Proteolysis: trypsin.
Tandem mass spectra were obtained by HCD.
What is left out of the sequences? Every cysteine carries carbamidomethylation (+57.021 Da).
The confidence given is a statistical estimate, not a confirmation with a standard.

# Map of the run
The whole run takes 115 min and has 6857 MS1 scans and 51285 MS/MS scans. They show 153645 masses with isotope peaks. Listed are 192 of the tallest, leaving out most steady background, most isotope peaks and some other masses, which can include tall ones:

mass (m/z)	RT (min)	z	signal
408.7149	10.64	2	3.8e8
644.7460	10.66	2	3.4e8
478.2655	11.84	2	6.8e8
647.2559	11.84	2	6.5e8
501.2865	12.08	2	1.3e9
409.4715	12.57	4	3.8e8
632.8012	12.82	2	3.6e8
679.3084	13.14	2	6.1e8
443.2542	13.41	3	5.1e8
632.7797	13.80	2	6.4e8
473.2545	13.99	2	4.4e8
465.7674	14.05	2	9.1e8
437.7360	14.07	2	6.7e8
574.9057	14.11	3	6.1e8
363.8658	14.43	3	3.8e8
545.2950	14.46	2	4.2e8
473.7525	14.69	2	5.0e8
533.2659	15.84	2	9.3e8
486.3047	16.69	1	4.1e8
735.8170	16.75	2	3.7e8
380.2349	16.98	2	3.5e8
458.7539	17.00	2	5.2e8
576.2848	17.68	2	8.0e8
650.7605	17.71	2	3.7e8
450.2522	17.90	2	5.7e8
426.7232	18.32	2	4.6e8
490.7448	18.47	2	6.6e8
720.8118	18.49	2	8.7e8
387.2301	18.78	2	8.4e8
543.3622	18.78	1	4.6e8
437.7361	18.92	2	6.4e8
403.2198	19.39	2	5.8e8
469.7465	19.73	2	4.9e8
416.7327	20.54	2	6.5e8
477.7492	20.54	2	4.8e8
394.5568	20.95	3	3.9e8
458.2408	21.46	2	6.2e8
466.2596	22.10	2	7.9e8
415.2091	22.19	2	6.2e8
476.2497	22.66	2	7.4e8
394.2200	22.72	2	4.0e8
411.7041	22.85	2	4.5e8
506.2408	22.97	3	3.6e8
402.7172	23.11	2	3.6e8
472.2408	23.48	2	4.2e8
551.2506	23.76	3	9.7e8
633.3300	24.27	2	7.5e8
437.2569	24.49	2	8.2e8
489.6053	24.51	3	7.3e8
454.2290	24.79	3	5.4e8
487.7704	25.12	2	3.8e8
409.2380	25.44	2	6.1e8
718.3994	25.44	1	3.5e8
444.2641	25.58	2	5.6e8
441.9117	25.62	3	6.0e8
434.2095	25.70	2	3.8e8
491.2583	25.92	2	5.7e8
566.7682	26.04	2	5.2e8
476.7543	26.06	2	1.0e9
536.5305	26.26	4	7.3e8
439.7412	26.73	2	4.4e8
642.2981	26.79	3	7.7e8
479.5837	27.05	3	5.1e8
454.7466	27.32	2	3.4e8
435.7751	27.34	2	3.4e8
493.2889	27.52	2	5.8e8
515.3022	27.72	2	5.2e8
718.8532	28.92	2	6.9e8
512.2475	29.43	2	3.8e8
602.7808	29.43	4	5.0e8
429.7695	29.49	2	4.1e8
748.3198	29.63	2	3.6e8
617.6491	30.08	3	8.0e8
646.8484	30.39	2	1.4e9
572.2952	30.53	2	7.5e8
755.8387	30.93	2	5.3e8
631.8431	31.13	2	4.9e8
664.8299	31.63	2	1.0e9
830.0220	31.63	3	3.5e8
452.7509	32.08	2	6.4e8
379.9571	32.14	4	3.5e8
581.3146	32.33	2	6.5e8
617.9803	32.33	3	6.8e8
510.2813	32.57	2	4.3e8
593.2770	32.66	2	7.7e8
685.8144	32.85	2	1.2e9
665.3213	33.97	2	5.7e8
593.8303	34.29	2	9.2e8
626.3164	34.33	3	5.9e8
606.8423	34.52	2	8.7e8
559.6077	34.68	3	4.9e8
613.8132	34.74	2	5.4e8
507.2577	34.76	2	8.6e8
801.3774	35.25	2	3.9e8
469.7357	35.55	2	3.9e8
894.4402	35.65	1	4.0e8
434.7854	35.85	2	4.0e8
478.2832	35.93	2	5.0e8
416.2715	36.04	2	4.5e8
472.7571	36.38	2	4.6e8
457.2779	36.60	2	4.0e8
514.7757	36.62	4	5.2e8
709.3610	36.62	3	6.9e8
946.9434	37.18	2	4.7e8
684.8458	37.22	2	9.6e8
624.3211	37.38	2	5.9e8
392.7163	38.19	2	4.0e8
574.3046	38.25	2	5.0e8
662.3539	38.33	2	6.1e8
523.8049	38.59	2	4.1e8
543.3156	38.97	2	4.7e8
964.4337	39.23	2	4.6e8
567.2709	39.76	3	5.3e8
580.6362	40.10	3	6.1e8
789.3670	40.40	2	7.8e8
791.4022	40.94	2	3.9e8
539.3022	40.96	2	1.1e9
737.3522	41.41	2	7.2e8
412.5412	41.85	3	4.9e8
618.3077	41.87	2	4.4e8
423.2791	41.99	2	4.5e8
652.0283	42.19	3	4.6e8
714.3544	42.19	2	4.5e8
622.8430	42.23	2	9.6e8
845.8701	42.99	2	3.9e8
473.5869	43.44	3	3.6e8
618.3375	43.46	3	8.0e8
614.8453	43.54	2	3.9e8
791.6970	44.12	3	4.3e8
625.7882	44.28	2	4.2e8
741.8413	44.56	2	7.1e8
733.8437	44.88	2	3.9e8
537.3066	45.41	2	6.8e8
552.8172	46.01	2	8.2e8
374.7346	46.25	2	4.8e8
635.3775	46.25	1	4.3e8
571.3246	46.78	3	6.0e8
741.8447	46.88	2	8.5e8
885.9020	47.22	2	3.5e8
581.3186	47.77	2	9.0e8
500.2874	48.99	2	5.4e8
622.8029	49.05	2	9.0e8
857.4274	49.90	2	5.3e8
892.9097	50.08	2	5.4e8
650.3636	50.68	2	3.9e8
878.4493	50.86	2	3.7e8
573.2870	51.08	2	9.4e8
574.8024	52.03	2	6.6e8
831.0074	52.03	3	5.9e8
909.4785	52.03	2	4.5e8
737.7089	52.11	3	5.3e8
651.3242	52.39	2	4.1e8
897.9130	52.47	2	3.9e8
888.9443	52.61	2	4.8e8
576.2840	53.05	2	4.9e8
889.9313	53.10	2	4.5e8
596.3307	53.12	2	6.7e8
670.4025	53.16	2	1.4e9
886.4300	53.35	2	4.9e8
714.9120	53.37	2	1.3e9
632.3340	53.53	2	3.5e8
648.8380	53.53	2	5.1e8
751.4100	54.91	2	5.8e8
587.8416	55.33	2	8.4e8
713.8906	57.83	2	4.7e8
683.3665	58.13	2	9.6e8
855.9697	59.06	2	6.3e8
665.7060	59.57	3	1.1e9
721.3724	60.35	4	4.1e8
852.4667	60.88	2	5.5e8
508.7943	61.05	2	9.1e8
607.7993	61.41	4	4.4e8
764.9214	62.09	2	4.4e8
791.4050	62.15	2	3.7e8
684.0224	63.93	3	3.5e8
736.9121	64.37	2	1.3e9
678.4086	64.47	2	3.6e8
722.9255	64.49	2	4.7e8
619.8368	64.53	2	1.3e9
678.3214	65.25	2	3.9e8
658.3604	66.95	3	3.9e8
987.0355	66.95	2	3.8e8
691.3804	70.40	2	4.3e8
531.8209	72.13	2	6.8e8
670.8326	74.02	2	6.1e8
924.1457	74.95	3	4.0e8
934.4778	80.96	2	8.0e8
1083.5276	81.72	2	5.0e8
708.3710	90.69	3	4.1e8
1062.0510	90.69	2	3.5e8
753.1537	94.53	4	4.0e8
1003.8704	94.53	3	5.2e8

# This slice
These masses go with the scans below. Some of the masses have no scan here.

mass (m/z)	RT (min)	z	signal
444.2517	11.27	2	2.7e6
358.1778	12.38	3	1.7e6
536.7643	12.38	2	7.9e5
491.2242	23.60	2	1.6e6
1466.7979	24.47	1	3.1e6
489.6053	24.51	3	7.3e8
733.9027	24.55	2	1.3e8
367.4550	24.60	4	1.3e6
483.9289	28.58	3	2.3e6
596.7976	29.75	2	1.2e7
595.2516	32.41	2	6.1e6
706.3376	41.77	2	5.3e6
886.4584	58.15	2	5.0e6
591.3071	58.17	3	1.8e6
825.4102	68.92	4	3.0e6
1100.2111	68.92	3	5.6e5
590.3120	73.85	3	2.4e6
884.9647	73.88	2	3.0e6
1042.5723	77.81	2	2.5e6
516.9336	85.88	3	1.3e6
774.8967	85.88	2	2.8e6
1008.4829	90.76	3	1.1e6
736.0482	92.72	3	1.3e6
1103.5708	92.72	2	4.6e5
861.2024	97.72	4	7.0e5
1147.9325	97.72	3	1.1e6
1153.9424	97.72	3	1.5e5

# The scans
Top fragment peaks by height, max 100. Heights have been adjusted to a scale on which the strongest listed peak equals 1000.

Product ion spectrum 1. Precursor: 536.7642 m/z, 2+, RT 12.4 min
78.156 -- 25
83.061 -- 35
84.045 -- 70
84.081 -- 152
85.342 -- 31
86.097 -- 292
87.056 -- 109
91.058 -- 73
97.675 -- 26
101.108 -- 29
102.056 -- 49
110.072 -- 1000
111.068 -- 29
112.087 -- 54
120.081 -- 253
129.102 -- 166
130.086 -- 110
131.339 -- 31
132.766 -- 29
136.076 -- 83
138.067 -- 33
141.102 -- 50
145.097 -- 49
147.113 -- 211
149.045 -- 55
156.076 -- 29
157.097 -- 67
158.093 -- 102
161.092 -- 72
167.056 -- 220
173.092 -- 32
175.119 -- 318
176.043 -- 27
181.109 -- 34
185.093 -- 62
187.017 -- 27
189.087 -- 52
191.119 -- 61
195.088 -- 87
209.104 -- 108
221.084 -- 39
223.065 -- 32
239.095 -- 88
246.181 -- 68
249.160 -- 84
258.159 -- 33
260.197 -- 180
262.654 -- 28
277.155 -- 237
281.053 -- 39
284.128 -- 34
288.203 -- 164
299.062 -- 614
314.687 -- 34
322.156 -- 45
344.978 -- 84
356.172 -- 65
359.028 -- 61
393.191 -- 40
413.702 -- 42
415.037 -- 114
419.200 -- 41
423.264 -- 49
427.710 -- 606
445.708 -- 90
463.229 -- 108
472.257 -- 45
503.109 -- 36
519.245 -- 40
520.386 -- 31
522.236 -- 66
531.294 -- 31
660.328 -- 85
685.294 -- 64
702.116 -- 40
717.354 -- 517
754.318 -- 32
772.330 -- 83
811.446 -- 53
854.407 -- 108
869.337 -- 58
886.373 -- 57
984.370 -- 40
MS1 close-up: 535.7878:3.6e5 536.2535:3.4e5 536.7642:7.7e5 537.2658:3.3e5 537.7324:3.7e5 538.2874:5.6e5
Matched peaks: 175.119 is y1 | 288.203 is y2 | 531.294 is y4 | 660.328 is y5 | 717.354 is y6 | 854.407 is y7 | 427.710 is y7++ | 463.229 is y8++ | 356.172 is b3 | 158.093 is y1-NH3 | 322.156 is y5-NH3++ | 419.200 is y7-NH3++ | 191.119 is a2 | 181.109 is AH-CO internal | 195.088 is HG internal | 209.104 is AH internal | 84.045 is imm. E-H2O | 86.097 is imm. L/I | 87.056 is imm. N | 102.056 is imm. E | 110.072 is imm. H | 112.087 is imm. R-NH3 | 120.081 is imm. F
Proposed peptide: FAHGENELR [0.99]
Likely interfering peptide: TSNSYEMSR (2+), giving 189.087 is b2 | 393.191 is y3 | 522.236 is y4 | 685.294 is y5 | 772.330 is y6 | 886.373 is y7

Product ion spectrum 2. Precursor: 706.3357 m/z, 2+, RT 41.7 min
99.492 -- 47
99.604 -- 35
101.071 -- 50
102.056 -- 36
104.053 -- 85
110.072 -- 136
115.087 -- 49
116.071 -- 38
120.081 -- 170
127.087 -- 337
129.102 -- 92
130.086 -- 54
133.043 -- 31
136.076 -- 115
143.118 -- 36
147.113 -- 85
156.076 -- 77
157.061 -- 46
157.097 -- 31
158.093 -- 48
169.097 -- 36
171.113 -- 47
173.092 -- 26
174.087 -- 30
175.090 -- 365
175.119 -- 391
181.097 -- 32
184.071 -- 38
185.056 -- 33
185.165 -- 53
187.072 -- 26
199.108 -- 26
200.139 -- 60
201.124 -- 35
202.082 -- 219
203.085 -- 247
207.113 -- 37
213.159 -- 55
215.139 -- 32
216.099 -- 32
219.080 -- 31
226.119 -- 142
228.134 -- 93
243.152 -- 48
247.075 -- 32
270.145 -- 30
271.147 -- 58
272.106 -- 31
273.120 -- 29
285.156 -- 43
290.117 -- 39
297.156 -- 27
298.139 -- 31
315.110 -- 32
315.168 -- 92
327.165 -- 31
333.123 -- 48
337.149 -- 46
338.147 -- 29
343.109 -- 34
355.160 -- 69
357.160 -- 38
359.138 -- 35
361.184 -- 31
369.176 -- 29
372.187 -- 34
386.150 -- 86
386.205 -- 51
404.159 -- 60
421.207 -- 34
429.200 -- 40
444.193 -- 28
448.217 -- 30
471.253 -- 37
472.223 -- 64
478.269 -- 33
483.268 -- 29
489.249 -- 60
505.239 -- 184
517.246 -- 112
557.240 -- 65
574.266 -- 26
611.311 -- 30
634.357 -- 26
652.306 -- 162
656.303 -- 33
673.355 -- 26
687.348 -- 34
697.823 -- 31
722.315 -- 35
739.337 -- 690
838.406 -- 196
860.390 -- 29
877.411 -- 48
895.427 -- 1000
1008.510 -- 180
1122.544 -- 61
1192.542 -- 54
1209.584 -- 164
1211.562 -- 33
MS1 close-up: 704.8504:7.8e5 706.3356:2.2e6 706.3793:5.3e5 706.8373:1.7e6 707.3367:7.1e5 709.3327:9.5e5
Matched peaks: 175.119 is y1 | 361.184 is y3 | 448.217 is y4 | 505.239 is y5 | 652.306 is y6 | 739.337 is y7 | 838.406 is y8 | 895.427 is y9 | 1008.510 is y10 | 1209.584 is y12 | 203.085 is b2 | 290.117 is b3 | 404.159 is b4 | 517.246 is b5 | 574.266 is b6 | 158.093 is y1-NH3 | 273.120 is y2-NH3 | 722.315 is y7-NH3 | 877.411 is y9-H2O | 272.106 is b3-H2O | 386.150 is b4-H2O | 557.240 is b6-NH3 | 656.303 is b7-NH3 | 175.090 is a2 | 489.249 is a5 | 697.823 is parent-NH3++ | 129.102 is GV-CO internal | 143.118 is LG-CO internal | 157.097 is GV internal | 171.113 is LG internal | 174.087 is SN-CO internal | 184.071 is SN-H2O internal | 187.072 is AD internal | 200.139 is NL-CO internal | 202.082 is SN internal | 216.099 is GSA internal | 219.080 is MS internal | 228.134 is NL internal | 285.156 is NLG internal | 297.156 is SNL-H2O internal | 315.110 is MSN-H2O internal | 315.168 is SNL internal | 333.123 is MSN internal | 372.187 is SNLG internal | 104.053 is imm. M | 120.081 is imm. F
Proposed peptide: AMSNLGVSFGSADR [0.99]

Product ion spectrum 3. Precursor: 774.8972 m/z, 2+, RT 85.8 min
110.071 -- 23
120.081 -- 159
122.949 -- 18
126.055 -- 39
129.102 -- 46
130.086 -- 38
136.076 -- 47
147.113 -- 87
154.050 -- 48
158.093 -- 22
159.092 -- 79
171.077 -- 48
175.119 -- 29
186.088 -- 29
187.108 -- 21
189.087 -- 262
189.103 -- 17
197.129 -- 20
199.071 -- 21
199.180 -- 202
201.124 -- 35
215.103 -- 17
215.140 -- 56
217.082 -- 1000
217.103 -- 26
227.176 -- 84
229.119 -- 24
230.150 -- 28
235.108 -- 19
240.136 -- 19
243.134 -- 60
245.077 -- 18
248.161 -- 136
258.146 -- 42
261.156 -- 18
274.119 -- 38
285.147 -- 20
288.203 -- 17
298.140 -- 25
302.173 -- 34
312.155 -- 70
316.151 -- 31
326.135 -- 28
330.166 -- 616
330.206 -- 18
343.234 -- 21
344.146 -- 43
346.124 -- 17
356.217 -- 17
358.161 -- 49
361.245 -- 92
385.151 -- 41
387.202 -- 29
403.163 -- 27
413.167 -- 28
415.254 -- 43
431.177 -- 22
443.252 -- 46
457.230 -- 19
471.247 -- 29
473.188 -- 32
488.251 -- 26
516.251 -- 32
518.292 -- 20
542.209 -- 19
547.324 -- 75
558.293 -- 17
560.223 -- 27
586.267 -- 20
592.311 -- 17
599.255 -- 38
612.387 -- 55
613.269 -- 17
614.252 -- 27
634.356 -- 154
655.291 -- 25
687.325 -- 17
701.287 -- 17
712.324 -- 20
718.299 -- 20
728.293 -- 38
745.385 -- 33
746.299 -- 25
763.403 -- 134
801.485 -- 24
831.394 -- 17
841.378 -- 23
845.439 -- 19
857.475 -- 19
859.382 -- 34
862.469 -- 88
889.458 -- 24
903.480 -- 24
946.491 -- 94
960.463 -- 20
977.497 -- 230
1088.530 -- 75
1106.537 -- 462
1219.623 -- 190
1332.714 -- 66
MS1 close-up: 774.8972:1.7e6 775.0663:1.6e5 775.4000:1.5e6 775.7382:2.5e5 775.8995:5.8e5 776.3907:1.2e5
Matched peaks: 147.113 is y1 | 248.161 is y2 | 361.245 is y3 | 547.324 is y4 | 634.356 is y5 | 763.403 is y6 | 862.469 is y7 | 977.497 is y8 | 1106.537 is y9 | 1219.623 is y10 | 1332.714 is y11 | 217.082 is b2 | 330.166 is b3 | 443.252 is b4 | 687.325 is b6 | 129.102 is y1-H2O | 130.086 is y1-NH3 | 230.150 is y2-H2O | 343.234 is y3-H2O | 745.385 is y6-H2O | 845.439 is y7-NH3 | 960.463 is y8-NH3 | 1088.530 is y9-H2O | 199.071 is b2-H2O | 312.155 is b3-H2O | 189.087 is a2 | 302.173 is a3 | 415.254 is a4 | 187.108 is DV-CO internal | 197.129 is LT-H2O internal | 199.180 is LI-CO internal | 201.124 is VE-CO internal | 215.103 is DV internal | 215.140 is LT internal | 227.176 is LI internal | 229.119 is VE internal | 243.134 is EL internal | 245.077 is ED internal | 274.119 is SW internal | 298.140 is VES-H2O internal | 316.151 is VES internal | 326.135 is EDV-H2O internal | 344.146 is EDV internal | 356.217 is ELI internal | 358.161 is IED internal | 385.151 is ESW-H2O internal | 387.202 is SWL internal | 403.163 is ESW internal | 431.177 is DVES internal | 457.230 is IEDV internal | 471.247 is LIED internal | 473.188 is EDVE internal | 488.251 is SWLT internal | 159.092 is imm. W
Proposed peptide: SELIEDVESWLTK [0.99]

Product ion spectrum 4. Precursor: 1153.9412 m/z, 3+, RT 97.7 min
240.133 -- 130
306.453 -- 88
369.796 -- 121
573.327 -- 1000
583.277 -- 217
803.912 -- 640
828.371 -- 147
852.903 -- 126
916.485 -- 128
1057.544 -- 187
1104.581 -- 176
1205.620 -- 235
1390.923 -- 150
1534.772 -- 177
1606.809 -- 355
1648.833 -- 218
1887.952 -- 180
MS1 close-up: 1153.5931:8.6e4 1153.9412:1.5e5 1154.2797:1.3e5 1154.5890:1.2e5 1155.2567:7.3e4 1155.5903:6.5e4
Matched peaks: 573.327 is y5 | 916.485 is y8 | 1104.581 is y10 | 1205.620 is y11 | 1534.772 is y14 | 1057.544 is y20++ | 240.133 is PAA internal
Proposed peptide: EATQLM[Oxidation]NGVLASLNLPAALDDVTSTETLPESLK as its M+2 isotope [0.40]; else EATQLM[Oxidation]N[Deamidated]GVLASLNLPAALDDVTSTETLPESLK as its M+1 isotope [0.15]; else something else [0.45]
Deamidation and a 13C precursor both add about 1 Da.

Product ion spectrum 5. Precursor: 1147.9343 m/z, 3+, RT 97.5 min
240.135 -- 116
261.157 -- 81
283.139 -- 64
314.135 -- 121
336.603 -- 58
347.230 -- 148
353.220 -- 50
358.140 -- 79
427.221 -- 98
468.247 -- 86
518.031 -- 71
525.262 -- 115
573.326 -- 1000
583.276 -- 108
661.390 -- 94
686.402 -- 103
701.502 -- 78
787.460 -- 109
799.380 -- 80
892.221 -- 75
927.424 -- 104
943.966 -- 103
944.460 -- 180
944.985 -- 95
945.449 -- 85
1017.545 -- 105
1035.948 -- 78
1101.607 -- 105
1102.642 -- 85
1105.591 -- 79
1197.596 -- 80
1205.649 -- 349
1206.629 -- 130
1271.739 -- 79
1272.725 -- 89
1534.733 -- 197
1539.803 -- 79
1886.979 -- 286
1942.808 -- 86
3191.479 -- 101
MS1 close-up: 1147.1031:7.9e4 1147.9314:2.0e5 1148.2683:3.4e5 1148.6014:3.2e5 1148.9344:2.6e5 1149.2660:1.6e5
Matched peaks: 347.230 is y3 | 573.326 is y5 | 686.402 is y6 | 787.460 is y7 | 1017.545 is y9 | 1205.649 is y11 | 1534.733 is y14 | 1886.979 is y18 | 943.966 is y18++ | 944.460 is b9 | 1105.591 is y21-NH3++ | 525.262 is b5-H2O | 927.424 is b9-NH3 | 1197.596 is b12-H2O | 240.135 is PAA internal | 314.135 is PES internal | 353.220 is LPAA internal | 427.221 is LPES internal | 468.247 is PAALD internal | 583.276 is PAALDD internal
Proposed peptide: EATQLMNGVLASLNLPAALDDVTSTETLPESLK [0.90]

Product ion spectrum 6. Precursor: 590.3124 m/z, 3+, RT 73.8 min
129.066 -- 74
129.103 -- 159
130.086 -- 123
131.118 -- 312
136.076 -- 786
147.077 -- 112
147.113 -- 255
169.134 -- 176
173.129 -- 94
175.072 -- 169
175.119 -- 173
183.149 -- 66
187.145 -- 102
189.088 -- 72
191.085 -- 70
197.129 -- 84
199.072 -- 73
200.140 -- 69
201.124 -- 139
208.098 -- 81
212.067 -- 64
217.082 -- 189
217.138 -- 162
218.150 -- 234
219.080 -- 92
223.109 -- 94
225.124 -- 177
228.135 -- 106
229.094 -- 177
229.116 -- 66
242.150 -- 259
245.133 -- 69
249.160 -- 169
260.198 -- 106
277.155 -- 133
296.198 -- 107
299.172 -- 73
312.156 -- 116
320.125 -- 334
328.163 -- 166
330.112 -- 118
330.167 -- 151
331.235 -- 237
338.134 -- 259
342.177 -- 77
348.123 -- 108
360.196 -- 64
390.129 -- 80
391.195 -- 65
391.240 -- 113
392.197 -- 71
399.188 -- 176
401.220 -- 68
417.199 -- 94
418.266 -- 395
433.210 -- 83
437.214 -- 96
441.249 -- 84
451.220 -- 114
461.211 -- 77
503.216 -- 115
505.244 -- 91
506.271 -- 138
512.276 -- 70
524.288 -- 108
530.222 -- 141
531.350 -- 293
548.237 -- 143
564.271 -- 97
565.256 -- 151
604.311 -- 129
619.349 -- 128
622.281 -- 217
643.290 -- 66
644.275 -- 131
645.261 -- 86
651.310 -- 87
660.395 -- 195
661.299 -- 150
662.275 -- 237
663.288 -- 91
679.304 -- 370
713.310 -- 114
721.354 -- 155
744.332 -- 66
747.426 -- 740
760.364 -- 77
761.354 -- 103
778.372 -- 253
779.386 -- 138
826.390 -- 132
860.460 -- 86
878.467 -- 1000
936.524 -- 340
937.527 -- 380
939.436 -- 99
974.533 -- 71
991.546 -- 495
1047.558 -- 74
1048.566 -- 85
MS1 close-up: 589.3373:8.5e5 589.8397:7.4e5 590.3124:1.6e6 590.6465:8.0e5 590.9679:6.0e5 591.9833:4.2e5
Matched peaks: 147.113 is y1 | 218.150 is y2 | 331.235 is y3 | 418.266 is y4 | 531.350 is y5 | 660.395 is y6 | 747.426 is y7 | 878.467 is y8 | 991.546 is y9 | 175.072 is b2 | 338.134 is b3 | 451.220 is b4 | 565.256 is b5 | 679.304 is b6 | 778.372 is b7 | 129.103 is y1-H2O | 130.086 is y1-NH3 | 200.140 is y2-H2O | 201.124 is y2-NH3 | 860.460 is y8-H2O | 974.533 is y9-NH3 | 320.125 is b3-H2O | 433.210 is b4-H2O | 548.237 is b5-NH3 | 661.299 is b6-H2O | 662.275 is b6-NH3 | 760.364 is b7-H2O | 761.354 is b7-NH3 | 147.077 is a2 | 651.310 is a6 | 189.088 is SE-CO internal | 191.085 is MS-CO internal | 199.072 is SE-H2O internal | 217.082 is SE internal | 217.138 is LM-CO internal | 219.080 is MS internal | 228.135 is LN internal | 229.094 is NN internal | 245.133 is LM internal | 249.160 is YL-CO internal | 277.155 is YL internal | 312.156 is SEL-H2O internal | 328.163 is NNV internal | 330.112 is MSE-H2O internal | 330.167 is SEL internal | 342.177 is LNN internal | 348.123 is MSE internal | 391.195 is YLN internal | 417.199 is SELS internal | 441.249 is LNNV internal | 461.211 is LMSE internal | 505.244 is YLNN internal | 136.076 is imm. Y
Proposed peptide: SSYLNNVLMSELSLAK [0.99]

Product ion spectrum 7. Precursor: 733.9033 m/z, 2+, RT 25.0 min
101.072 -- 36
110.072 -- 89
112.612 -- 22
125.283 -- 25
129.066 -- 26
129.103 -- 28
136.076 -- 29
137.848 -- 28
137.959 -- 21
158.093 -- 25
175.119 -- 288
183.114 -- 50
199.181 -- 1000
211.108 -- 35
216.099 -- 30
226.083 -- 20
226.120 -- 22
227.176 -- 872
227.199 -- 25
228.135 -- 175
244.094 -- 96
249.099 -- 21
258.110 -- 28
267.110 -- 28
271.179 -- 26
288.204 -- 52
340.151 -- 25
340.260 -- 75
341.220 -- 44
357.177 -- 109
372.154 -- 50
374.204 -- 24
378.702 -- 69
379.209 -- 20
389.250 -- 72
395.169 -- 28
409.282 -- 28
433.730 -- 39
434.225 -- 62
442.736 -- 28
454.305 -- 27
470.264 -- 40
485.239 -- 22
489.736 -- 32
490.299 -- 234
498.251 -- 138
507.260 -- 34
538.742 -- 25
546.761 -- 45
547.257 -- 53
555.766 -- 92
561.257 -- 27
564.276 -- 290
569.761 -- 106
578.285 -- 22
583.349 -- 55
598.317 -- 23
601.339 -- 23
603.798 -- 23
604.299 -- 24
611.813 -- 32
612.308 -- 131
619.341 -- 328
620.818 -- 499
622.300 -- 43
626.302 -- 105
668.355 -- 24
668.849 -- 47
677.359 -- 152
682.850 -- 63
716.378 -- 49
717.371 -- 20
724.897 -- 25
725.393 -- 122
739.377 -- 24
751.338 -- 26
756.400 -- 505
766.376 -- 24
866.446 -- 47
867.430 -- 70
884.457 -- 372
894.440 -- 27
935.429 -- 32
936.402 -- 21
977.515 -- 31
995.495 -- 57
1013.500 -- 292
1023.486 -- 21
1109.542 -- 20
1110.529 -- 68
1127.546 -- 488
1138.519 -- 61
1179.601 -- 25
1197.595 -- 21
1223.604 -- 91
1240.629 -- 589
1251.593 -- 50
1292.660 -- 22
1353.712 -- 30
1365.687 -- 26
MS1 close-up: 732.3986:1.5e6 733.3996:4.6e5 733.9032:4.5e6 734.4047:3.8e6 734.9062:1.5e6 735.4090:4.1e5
Matched peaks: 175.119 is y1 | 288.204 is y2 | 389.250 is y3 | 490.299 is y4 | 619.341 is y5 | 756.400 is y6 | 378.702 is y6++ | 884.457 is y7 | 442.736 is y7++ | 1013.500 is y8 | 1127.546 is y9 | 564.276 is y9++ | 1240.629 is y10 | 620.818 is y10++ | 1353.712 is y11 | 677.359 is y11++ | 227.176 is b2 | 340.260 is b3 | 454.305 is b4 | 583.349 is b5 | 977.515 is b8 | 1179.601 is b10 | 158.093 is y1-NH3 | 271.179 is y2-NH3 | 739.377 is y6-NH3 | 866.446 is y7-H2O | 867.430 is y7-NH3 | 433.730 is y7-H2O++ | 434.225 is y7-NH3++ | 995.495 is y8-H2O | 498.251 is y8-H2O++ | 1109.542 is y9-H2O | 555.766 is y9-NH3++ | 1223.604 is y10-NH3 | 611.813 is y10-H2O++ | 612.308 is y10-NH3++ | 668.355 is y11-H2O++ | 668.849 is y11-NH3++ | 199.181 is a2 | 724.897 is parent-H2O++ | 725.393 is parent-NH3++ | 216.099 is NE-CO internal | 226.083 is NE-H2O internal | 228.135 is LN internal | 244.094 is NE internal | 249.099 is HE-H2O internal | 258.110 is EQ internal | 267.110 is HE internal | 341.220 is ILN internal | 357.177 is LNE internal | 372.154 is NEQ internal | 395.169 is EQH internal | 470.264 is ILNE internal | 485.239 is LNEQ internal | 101.072 is imm. Q | 110.072 is imm. H
Proposed peptide: IILNEQHETTIR [0.99]

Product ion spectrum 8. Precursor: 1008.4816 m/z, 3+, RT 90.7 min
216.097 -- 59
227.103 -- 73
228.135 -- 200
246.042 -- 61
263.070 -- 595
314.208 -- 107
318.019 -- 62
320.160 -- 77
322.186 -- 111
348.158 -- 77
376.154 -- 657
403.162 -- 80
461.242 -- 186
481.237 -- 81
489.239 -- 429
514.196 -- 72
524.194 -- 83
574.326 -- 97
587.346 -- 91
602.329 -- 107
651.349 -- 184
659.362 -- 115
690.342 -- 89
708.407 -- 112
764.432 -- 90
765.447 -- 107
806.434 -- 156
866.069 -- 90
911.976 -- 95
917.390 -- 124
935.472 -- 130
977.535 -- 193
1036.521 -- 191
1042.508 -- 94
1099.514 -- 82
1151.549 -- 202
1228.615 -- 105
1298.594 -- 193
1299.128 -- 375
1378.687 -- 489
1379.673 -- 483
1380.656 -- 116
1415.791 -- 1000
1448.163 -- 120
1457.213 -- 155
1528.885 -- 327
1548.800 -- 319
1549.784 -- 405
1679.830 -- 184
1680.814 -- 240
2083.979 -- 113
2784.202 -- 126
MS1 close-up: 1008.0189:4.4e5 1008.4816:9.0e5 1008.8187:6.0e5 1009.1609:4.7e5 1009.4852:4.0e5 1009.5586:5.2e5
Matched peaks: 322.186 is y2 | 659.362 is y5 | 806.434 is y6 | 935.472 is y7 | 1036.521 is y8 | 1151.549 is y9 | 1378.687 is y12 | 1548.800 is y14 | 1679.830 is y15 | 1099.514 is y19++ | 1298.594 is y22++ | 314.208 is b3 | 228.135 is GIG internal | 514.196 is PDWD internal
Proposed peptide: SIINPDWDFQQMGIGGLDTEFSHIFR [0.90]

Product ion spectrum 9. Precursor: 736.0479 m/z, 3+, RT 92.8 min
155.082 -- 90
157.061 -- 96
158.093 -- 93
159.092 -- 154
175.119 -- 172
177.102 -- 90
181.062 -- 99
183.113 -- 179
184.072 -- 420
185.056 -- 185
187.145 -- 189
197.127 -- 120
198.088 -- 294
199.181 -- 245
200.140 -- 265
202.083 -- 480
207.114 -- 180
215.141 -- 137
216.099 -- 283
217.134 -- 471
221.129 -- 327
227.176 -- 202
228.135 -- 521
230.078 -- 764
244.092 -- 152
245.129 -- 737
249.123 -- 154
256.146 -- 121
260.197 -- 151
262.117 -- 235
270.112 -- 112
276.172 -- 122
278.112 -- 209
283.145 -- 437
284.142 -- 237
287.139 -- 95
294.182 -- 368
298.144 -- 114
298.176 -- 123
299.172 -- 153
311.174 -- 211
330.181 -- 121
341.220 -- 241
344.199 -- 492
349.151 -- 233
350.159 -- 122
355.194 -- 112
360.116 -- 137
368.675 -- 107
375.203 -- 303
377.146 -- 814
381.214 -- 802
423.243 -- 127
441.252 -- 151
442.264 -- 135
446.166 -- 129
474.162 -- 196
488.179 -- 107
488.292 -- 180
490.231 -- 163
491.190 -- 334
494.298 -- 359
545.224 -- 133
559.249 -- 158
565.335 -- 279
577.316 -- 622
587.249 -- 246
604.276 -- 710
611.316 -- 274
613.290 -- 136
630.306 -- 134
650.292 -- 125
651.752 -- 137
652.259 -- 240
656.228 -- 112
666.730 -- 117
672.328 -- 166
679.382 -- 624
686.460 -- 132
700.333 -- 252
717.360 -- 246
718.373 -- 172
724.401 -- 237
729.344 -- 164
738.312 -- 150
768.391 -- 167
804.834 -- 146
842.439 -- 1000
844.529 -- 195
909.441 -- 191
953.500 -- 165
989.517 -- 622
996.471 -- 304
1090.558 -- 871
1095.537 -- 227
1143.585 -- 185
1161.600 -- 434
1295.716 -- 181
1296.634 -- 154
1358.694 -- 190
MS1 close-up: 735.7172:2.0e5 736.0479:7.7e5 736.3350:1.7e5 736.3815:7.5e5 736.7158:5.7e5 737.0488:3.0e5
Matched peaks: 294.182 is y2 | 381.214 is y3 | 494.298 is y4 | 565.335 is y5 | 679.382 is y6 | 842.439 is y7 | 989.517 is y8 | 1090.558 is y9 | 1161.600 is y10 | 230.078 is b2 | 377.146 is b3 | 491.190 is b4 | 604.276 is b5 | 717.360 is b6 | 276.172 is y2-H2O | 1143.585 is y10-H2O | 1358.694 is y12-H2O | 360.116 is b3-NH3 | 474.162 is b4-NH3 | 587.249 is b5-NH3 | 700.333 is b6-NH3 | 202.083 is a2 | 349.151 is a3 | 299.172 is NAL internal | 341.220 is NIL internal | 375.203 is FNI internal | 442.264 is LLNT internal | 488.292 is FNIL internal | 490.231 is DFNI internal
Proposed peptide: NDFNILLNTATFYNALSFK [0.99]

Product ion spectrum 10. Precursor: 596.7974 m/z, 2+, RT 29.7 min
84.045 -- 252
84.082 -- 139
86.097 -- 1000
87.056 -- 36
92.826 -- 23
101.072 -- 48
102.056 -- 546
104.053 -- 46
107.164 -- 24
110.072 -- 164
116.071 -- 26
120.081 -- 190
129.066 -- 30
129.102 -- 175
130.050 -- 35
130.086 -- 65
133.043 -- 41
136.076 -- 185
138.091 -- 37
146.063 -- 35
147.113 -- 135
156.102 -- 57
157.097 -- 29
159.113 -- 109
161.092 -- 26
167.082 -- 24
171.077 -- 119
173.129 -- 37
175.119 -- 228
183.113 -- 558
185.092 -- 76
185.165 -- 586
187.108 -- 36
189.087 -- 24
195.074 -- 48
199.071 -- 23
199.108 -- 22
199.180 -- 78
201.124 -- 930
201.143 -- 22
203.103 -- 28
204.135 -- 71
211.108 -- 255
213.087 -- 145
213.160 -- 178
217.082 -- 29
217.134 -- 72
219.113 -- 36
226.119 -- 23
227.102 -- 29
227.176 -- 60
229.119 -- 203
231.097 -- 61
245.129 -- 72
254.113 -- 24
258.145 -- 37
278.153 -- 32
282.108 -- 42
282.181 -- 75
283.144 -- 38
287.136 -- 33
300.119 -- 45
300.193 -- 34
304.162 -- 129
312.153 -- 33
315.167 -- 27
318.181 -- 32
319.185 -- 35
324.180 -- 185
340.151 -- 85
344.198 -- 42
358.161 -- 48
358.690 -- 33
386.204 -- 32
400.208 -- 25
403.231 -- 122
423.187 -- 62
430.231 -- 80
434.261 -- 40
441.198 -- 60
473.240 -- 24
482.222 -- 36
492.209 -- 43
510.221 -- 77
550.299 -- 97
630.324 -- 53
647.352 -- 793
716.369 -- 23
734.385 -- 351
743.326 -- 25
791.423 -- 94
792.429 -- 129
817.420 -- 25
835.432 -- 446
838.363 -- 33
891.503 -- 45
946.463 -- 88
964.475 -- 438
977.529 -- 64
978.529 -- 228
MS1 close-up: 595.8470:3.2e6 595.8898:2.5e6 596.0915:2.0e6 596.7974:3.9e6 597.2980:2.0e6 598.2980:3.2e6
Matched peaks: 175.119 is y1 | 304.162 is y2 | 403.231 is y3 | 550.299 is y4 | 647.352 is y5 | 324.180 is y5++ | 734.385 is y6 | 835.432 is y7 | 964.475 is y8 | 229.119 is b2 | 358.161 is b3 | 287.136 is y2-NH3 | 386.204 is y3-NH3 | 630.324 is y5-NH3 | 716.369 is y6-H2O | 358.690 is y6-H2O++ | 817.420 is y7-H2O | 946.463 is y8-H2O | 211.108 is b2-H2O | 340.151 is b3-H2O | 441.198 is b4-H2O | 102.056 is a1 | 201.124 is a2 | 157.097 is SP-CO internal | 161.092 is TS-CO internal | 167.082 is SP-H2O internal | 171.077 is TS-H2O internal | 185.092 is SP internal | 189.087 is TS internal | 203.103 is ET-CO internal | 213.087 is ET-H2O internal | 217.134 is PF-CO internal | 231.097 is ET internal | 245.129 is PF internal | 344.198 is PFV internal | 473.240 is PFVE internal | 84.045 is imm. E-H2O | 120.081 is imm. F
Proposed peptide: EVETSPFVER [0.99]

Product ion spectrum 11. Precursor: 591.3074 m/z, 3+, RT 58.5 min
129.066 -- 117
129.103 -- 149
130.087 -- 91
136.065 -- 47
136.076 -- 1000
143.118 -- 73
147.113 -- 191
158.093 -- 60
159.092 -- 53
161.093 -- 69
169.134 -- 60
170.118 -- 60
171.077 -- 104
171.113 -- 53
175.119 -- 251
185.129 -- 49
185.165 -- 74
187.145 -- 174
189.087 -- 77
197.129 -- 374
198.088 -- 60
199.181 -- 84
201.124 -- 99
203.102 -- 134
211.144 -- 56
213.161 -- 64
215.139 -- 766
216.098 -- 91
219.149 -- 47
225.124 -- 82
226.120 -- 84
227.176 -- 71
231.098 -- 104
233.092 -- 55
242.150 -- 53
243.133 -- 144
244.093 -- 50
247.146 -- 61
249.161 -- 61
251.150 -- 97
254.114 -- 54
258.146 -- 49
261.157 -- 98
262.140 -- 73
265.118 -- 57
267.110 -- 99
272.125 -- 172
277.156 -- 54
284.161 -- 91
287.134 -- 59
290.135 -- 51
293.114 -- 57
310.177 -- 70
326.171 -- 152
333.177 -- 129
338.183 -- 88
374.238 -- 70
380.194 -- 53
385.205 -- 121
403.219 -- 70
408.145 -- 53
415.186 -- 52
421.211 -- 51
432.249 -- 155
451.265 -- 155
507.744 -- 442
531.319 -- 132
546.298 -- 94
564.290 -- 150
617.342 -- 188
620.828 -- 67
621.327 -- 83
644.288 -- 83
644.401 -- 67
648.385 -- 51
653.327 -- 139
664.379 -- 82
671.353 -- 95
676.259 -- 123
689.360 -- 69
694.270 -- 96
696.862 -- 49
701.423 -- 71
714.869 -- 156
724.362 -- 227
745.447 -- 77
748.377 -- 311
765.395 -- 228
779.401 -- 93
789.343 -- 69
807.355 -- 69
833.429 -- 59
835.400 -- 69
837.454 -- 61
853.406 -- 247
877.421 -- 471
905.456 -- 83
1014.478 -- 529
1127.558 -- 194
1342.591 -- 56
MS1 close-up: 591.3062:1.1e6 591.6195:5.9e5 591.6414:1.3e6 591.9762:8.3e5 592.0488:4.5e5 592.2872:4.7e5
Matched peaks: 175.119 is y1 | 546.298 is y5 | 617.342 is y6 | 748.377 is y7 | 877.421 is y8 | 1014.478 is y9 | 507.744 is y9++ | 1127.558 is y10 | 564.290 is y10++ | 620.828 is y11++ | 671.353 is y12++ | 714.869 is y13++ | 765.395 is y14++ | 243.133 is b2 | 158.093 is y1-NH3 | 225.124 is b2-H2O | 326.171 is b3-H2O | 215.139 is a2 | 258.146 is SGL internal | 272.125 is TST-H2O internal | 290.135 is TST internal | 380.194 is IHE internal | 403.219 is ITST internal | 621.327 is y11++ isotope
Proposed peptide: EITSTIIHEMANSGLR [0.99]
Likely interfering peptide: QSAYEDLIEASQQYK (3+), giving 147.113 is y1 | 216.098 is b2 | 287.134 is b3 | 310.177 is y2 | 653.327 is y5 | 694.270 is b6 | 724.362 is y6 | 807.355 is b7 | 853.406 is y7

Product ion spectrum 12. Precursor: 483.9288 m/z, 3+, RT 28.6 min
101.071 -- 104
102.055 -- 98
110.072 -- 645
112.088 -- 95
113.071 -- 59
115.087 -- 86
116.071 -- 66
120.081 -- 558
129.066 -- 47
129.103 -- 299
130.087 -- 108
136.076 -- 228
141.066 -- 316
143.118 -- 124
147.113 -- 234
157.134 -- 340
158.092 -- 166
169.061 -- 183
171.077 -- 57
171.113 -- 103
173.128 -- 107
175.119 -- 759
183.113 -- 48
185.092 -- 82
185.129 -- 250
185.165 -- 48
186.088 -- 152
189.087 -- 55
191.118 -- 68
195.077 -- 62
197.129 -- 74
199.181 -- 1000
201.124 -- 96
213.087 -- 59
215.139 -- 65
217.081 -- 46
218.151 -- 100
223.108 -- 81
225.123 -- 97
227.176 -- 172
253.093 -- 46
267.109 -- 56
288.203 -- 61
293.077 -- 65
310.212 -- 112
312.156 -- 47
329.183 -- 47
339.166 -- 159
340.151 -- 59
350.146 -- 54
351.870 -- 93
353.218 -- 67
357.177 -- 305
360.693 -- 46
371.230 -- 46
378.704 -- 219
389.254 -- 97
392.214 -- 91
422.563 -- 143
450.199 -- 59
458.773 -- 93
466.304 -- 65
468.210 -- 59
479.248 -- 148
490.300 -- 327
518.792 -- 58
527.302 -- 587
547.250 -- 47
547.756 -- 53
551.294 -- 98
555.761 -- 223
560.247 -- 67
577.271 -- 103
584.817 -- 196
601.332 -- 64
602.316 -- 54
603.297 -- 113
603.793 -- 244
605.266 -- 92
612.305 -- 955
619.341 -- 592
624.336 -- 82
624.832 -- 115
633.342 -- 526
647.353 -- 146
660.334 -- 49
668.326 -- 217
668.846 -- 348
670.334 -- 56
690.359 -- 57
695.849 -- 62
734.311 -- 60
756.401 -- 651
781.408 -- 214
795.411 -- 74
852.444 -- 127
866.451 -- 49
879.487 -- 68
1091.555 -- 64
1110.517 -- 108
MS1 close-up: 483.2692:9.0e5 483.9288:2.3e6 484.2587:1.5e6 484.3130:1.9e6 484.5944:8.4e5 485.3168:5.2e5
Relative to scan 7, this peptide measures about 17.03 Da lighter. Shared peaks include scan 7's b2, y1, y2, y3, y4, y5, y6 and y6++. Moved by the same mass, divided by the ion's charge: that scan's y9 to 1110.517, y9++ to 555.761, y10++ to 612.305, y11++ to 668.846.
Matched peaks: 175.119 is y1 | 288.203 is y2 | 389.254 is y3 | 490.300 is y4 | 619.341 is y5 | 756.401 is y6 | 378.704 is y6++ | 1110.517 is y9 | 555.761 is y9++ | 612.305 is y10++ | 668.846 is y11++ | 227.176 is b2 | 158.092 is y1-NH3 | 601.332 is y5-H2O | 602.316 is y5-NH3 | 866.451 is y7-H2O | 547.250 is y9-NH3++ | 603.297 is y10-H2O++ | 603.793 is y10-NH3++ | 660.334 is y11-NH3++ | 199.181 is a2 | 197.129 is TI-H2O internal | 215.139 is TI internal | 267.109 is HE internal | 340.151 is LN[Ammonia-loss]E internal | 468.210 is LN[Ammonia-loss]EQ internal | 101.071 is imm. Q | 102.055 is imm. E | 110.072 is imm. H | 112.088 is imm. R-NH3 | 547.756 is y9-NH3++ isotope
Proposed peptide: IILN[Ammonia-loss]EQHETTIR [0.65]; else IILNEQ[Ammonia-loss]HETTIR [0.10]; else something else [0.25]
The site of the modification is ambiguous.

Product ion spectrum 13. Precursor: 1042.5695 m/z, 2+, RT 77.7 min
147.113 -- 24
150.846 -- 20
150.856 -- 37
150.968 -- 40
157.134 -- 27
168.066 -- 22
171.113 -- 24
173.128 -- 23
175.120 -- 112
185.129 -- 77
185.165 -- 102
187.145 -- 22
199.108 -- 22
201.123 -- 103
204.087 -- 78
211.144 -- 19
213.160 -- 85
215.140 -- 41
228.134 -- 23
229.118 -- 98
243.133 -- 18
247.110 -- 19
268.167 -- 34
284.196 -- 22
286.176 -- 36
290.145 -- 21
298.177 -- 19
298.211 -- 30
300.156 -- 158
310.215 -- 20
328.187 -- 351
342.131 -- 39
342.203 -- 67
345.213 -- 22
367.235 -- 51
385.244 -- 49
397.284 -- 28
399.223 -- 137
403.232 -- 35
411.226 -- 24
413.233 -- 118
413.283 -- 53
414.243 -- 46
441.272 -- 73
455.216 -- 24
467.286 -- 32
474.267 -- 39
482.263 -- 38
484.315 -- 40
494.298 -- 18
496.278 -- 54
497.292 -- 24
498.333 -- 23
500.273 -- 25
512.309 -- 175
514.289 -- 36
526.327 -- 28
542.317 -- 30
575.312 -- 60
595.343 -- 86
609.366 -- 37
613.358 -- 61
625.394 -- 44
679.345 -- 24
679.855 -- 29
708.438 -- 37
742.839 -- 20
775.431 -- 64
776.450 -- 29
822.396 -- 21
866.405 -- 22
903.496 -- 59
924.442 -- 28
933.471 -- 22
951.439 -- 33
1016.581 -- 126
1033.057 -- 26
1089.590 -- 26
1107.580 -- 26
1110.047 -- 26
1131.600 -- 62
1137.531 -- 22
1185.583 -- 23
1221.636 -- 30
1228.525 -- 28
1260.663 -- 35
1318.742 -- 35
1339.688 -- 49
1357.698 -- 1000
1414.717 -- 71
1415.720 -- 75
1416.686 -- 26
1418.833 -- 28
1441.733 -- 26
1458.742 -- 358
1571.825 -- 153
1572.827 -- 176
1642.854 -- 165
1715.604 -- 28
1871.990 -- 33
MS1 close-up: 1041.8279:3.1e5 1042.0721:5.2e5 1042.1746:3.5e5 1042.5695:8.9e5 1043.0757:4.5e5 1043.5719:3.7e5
Matched peaks: none
Proposed peptide: no reliable match

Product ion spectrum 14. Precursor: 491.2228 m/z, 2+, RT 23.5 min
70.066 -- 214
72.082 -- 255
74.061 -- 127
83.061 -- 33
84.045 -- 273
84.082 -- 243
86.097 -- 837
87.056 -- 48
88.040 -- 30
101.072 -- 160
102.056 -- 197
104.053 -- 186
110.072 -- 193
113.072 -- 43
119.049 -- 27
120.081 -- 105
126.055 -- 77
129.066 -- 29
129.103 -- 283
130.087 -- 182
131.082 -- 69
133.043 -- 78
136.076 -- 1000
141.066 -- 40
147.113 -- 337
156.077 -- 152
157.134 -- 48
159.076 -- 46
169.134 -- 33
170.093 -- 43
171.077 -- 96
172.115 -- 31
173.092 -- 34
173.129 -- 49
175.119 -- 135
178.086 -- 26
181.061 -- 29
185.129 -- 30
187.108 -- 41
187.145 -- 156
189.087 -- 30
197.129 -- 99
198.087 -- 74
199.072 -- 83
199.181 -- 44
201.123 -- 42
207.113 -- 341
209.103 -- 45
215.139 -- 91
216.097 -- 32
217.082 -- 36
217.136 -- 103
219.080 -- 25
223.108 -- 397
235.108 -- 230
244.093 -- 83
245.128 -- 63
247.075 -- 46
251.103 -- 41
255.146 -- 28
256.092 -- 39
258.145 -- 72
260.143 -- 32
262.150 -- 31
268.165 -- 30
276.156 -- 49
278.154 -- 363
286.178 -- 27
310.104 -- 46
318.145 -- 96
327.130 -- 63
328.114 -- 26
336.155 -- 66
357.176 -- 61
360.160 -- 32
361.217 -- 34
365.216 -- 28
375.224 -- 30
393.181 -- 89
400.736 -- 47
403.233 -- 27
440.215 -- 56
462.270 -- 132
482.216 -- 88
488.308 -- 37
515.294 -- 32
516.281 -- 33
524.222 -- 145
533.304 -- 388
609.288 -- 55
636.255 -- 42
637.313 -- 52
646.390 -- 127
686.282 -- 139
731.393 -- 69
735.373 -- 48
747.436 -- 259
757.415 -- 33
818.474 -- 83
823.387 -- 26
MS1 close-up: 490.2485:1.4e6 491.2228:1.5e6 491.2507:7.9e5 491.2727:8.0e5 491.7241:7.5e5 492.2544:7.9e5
Matched peaks: 147.113 is y1 | 278.154 is y2 | 393.181 is y3 | 524.222 is y4 | 216.097 is b2 | 129.103 is y1-H2O | 130.087 is y1-NH3 | 260.143 is y2-H2O | 198.087 is b2-H2O | 199.072 is b2-NH3 | 327.130 is b3-H2O | 328.114 is b3-NH3 | 440.215 is b4-H2O | 686.282 is b6-H2O | 101.072 is a1 | 482.216 is parent-H2O++ | 360.160 is IMD internal | 84.045 is imm. E-H2O | 84.082 is imm. K-NH3 | 86.097 is imm. L/I | 88.040 is imm. D | 102.056 is imm. E | 104.053 is imm. M
Proposed peptide: QSEIMDMK [0.99]
Likely interfering peptide: YATLATVSR (2+), giving 175.119 is y1 | 235.108 is b2 | 262.150 is y2 | 336.155 is b3 | 361.217 is y3 | 462.270 is y4 | 533.304 is y5 | 646.390 is y6 | 747.436 is y7 | 818.474 is y8

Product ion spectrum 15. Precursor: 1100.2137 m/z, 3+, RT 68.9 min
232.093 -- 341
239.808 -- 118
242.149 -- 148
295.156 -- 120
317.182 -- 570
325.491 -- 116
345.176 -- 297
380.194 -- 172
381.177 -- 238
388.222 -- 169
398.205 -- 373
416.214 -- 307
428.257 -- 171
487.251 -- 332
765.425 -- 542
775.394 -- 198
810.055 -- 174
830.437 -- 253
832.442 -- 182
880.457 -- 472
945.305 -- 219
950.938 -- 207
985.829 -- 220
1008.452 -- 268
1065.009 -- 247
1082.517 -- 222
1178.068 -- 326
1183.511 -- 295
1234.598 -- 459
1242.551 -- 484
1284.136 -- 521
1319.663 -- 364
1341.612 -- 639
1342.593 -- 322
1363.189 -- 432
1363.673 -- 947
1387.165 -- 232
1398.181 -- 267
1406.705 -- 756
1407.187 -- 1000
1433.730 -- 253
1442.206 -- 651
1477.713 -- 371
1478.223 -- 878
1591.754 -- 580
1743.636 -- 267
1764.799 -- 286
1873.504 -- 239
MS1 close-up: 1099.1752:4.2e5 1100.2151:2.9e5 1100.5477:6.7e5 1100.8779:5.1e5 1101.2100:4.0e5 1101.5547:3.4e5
Matched peaks: 765.425 is y7 | 880.457 is y8 | 1082.517 is y10 | 1242.551 is y11 | 1341.612 is y12 | 1591.754 is y14 | 950.938 is y17++ | 1178.068 is y21++ | 1234.598 is y22++ | 1284.136 is y23++ | 1319.663 is y24++ | 1363.189 is y25++ | 1406.705 is y26++ | 1442.206 is y27++ | 1477.713 is y28++ | 232.093 is b3 | 345.176 is b4 | 416.214 is b5 | 487.251 is b6 | 428.257 is y4-H2O | 1398.181 is y26-NH3++ | 398.205 is b5-H2O | 317.182 is a4 | 388.222 is a5 | 242.149 is GLA internal | 1478.223 is y28++ isotope
Proposed peptide: SSGLAASSAVINLLNHGDHIVCSDDVYGGTIR [0.99]

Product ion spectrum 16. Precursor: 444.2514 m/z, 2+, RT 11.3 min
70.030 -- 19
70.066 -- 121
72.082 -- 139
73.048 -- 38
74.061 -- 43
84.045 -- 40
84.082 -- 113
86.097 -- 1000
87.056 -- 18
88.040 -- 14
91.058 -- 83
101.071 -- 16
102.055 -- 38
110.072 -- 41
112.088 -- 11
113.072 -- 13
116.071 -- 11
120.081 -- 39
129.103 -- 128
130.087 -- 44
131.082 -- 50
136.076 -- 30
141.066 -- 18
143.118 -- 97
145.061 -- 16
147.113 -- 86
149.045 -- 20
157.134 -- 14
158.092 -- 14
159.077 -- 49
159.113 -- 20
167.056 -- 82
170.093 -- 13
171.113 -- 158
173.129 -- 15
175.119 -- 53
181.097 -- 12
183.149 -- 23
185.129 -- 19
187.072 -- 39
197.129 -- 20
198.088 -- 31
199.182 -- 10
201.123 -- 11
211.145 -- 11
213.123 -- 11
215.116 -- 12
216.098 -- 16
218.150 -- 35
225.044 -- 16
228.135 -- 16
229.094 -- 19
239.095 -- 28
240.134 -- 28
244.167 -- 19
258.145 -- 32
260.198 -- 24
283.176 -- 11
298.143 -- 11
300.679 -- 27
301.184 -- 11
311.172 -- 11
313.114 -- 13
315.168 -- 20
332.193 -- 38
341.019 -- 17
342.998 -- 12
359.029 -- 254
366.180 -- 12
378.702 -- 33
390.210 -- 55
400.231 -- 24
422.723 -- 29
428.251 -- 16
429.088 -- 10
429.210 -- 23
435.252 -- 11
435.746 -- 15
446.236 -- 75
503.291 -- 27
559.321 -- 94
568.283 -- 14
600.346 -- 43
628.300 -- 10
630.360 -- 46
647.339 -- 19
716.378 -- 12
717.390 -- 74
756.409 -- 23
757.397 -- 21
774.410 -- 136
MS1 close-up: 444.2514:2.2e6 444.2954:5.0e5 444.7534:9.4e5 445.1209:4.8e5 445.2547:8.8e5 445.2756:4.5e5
Matched peaks: 147.113 is y1 | 218.150 is y2 | 332.193 is y3 | 446.236 is y4 | 559.321 is y5 | 630.360 is y6 | 717.390 is y7 | 774.410 is y8 | 171.113 is b2 | 258.145 is b3 | 129.103 is y1-H2O | 130.087 is y1-NH3 | 201.123 is y2-NH3 | 315.168 is y3-NH3 | 429.210 is y4-NH3 | 378.702 is y8-H2O++ | 240.134 is b3-H2O | 311.172 is b4-H2O | 143.118 is a2 | 131.082 is SA-CO internal | 141.066 is SA-H2O internal | 145.061 is GS internal | 157.134 is AL-CO internal | 159.077 is SA internal | 185.129 is AL internal | 198.088 is GSA-H2O internal | 216.098 is GSA internal | 228.135 is LN internal | 229.094 is NN internal | 84.082 is imm. K-NH3 | 86.097 is imm. L/I | 87.056 is imm. N
Proposed peptide: LGSALNNAK [0.99]

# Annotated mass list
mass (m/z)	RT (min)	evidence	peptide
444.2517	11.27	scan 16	LGSALNNAK
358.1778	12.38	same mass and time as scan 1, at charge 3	FAHGENELR
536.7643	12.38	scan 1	FAHGENELR
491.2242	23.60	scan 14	QSEIMDMK
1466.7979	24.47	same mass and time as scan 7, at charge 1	IILNEQHETTIR
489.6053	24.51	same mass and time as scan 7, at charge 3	IILNEQHETTIR
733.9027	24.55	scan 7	IILNEQHETTIR
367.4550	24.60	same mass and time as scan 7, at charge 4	IILNEQHETTIR
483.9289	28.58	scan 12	IILN[Ammonia-loss]EQHETTIR (uncertain)
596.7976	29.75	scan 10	EVETSPFVER
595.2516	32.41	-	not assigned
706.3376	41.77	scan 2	AMSNLGVSFGSADR
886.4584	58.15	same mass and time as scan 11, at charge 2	EITSTIIHEMANSGLR
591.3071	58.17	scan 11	EITSTIIHEMANSGLR
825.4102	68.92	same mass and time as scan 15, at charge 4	SSGLAASSAVINLLNHGDHIVCSDDVYGGTIR
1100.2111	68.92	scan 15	SSGLAASSAVINLLNHGDHIVCSDDVYGGTIR
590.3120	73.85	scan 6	SSYLNNVLMSELSLAK
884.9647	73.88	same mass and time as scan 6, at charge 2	SSYLNNVLMSELSLAK
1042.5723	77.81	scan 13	not assigned
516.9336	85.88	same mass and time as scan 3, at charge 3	SELIEDVESWLTK
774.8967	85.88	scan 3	SELIEDVESWLTK
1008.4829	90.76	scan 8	SIINPDWDFQQMGIGGLDTEFSHIFR
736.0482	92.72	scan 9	NDFNILLNTATFYNALSFK
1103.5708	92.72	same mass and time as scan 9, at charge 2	NDFNILLNTATFYNALSFK
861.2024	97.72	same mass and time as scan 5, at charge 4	EATQLMNGVLASLNLPAALDDVTSTETLPESLK
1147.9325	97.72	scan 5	EATQLMNGVLASLNLPAALDDVTSTETLPESLK
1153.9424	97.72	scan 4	EATQLM[Oxidation]NGVLASLNLPAALDDVTSTETLPESLK as its M+2 isotope (only a guess)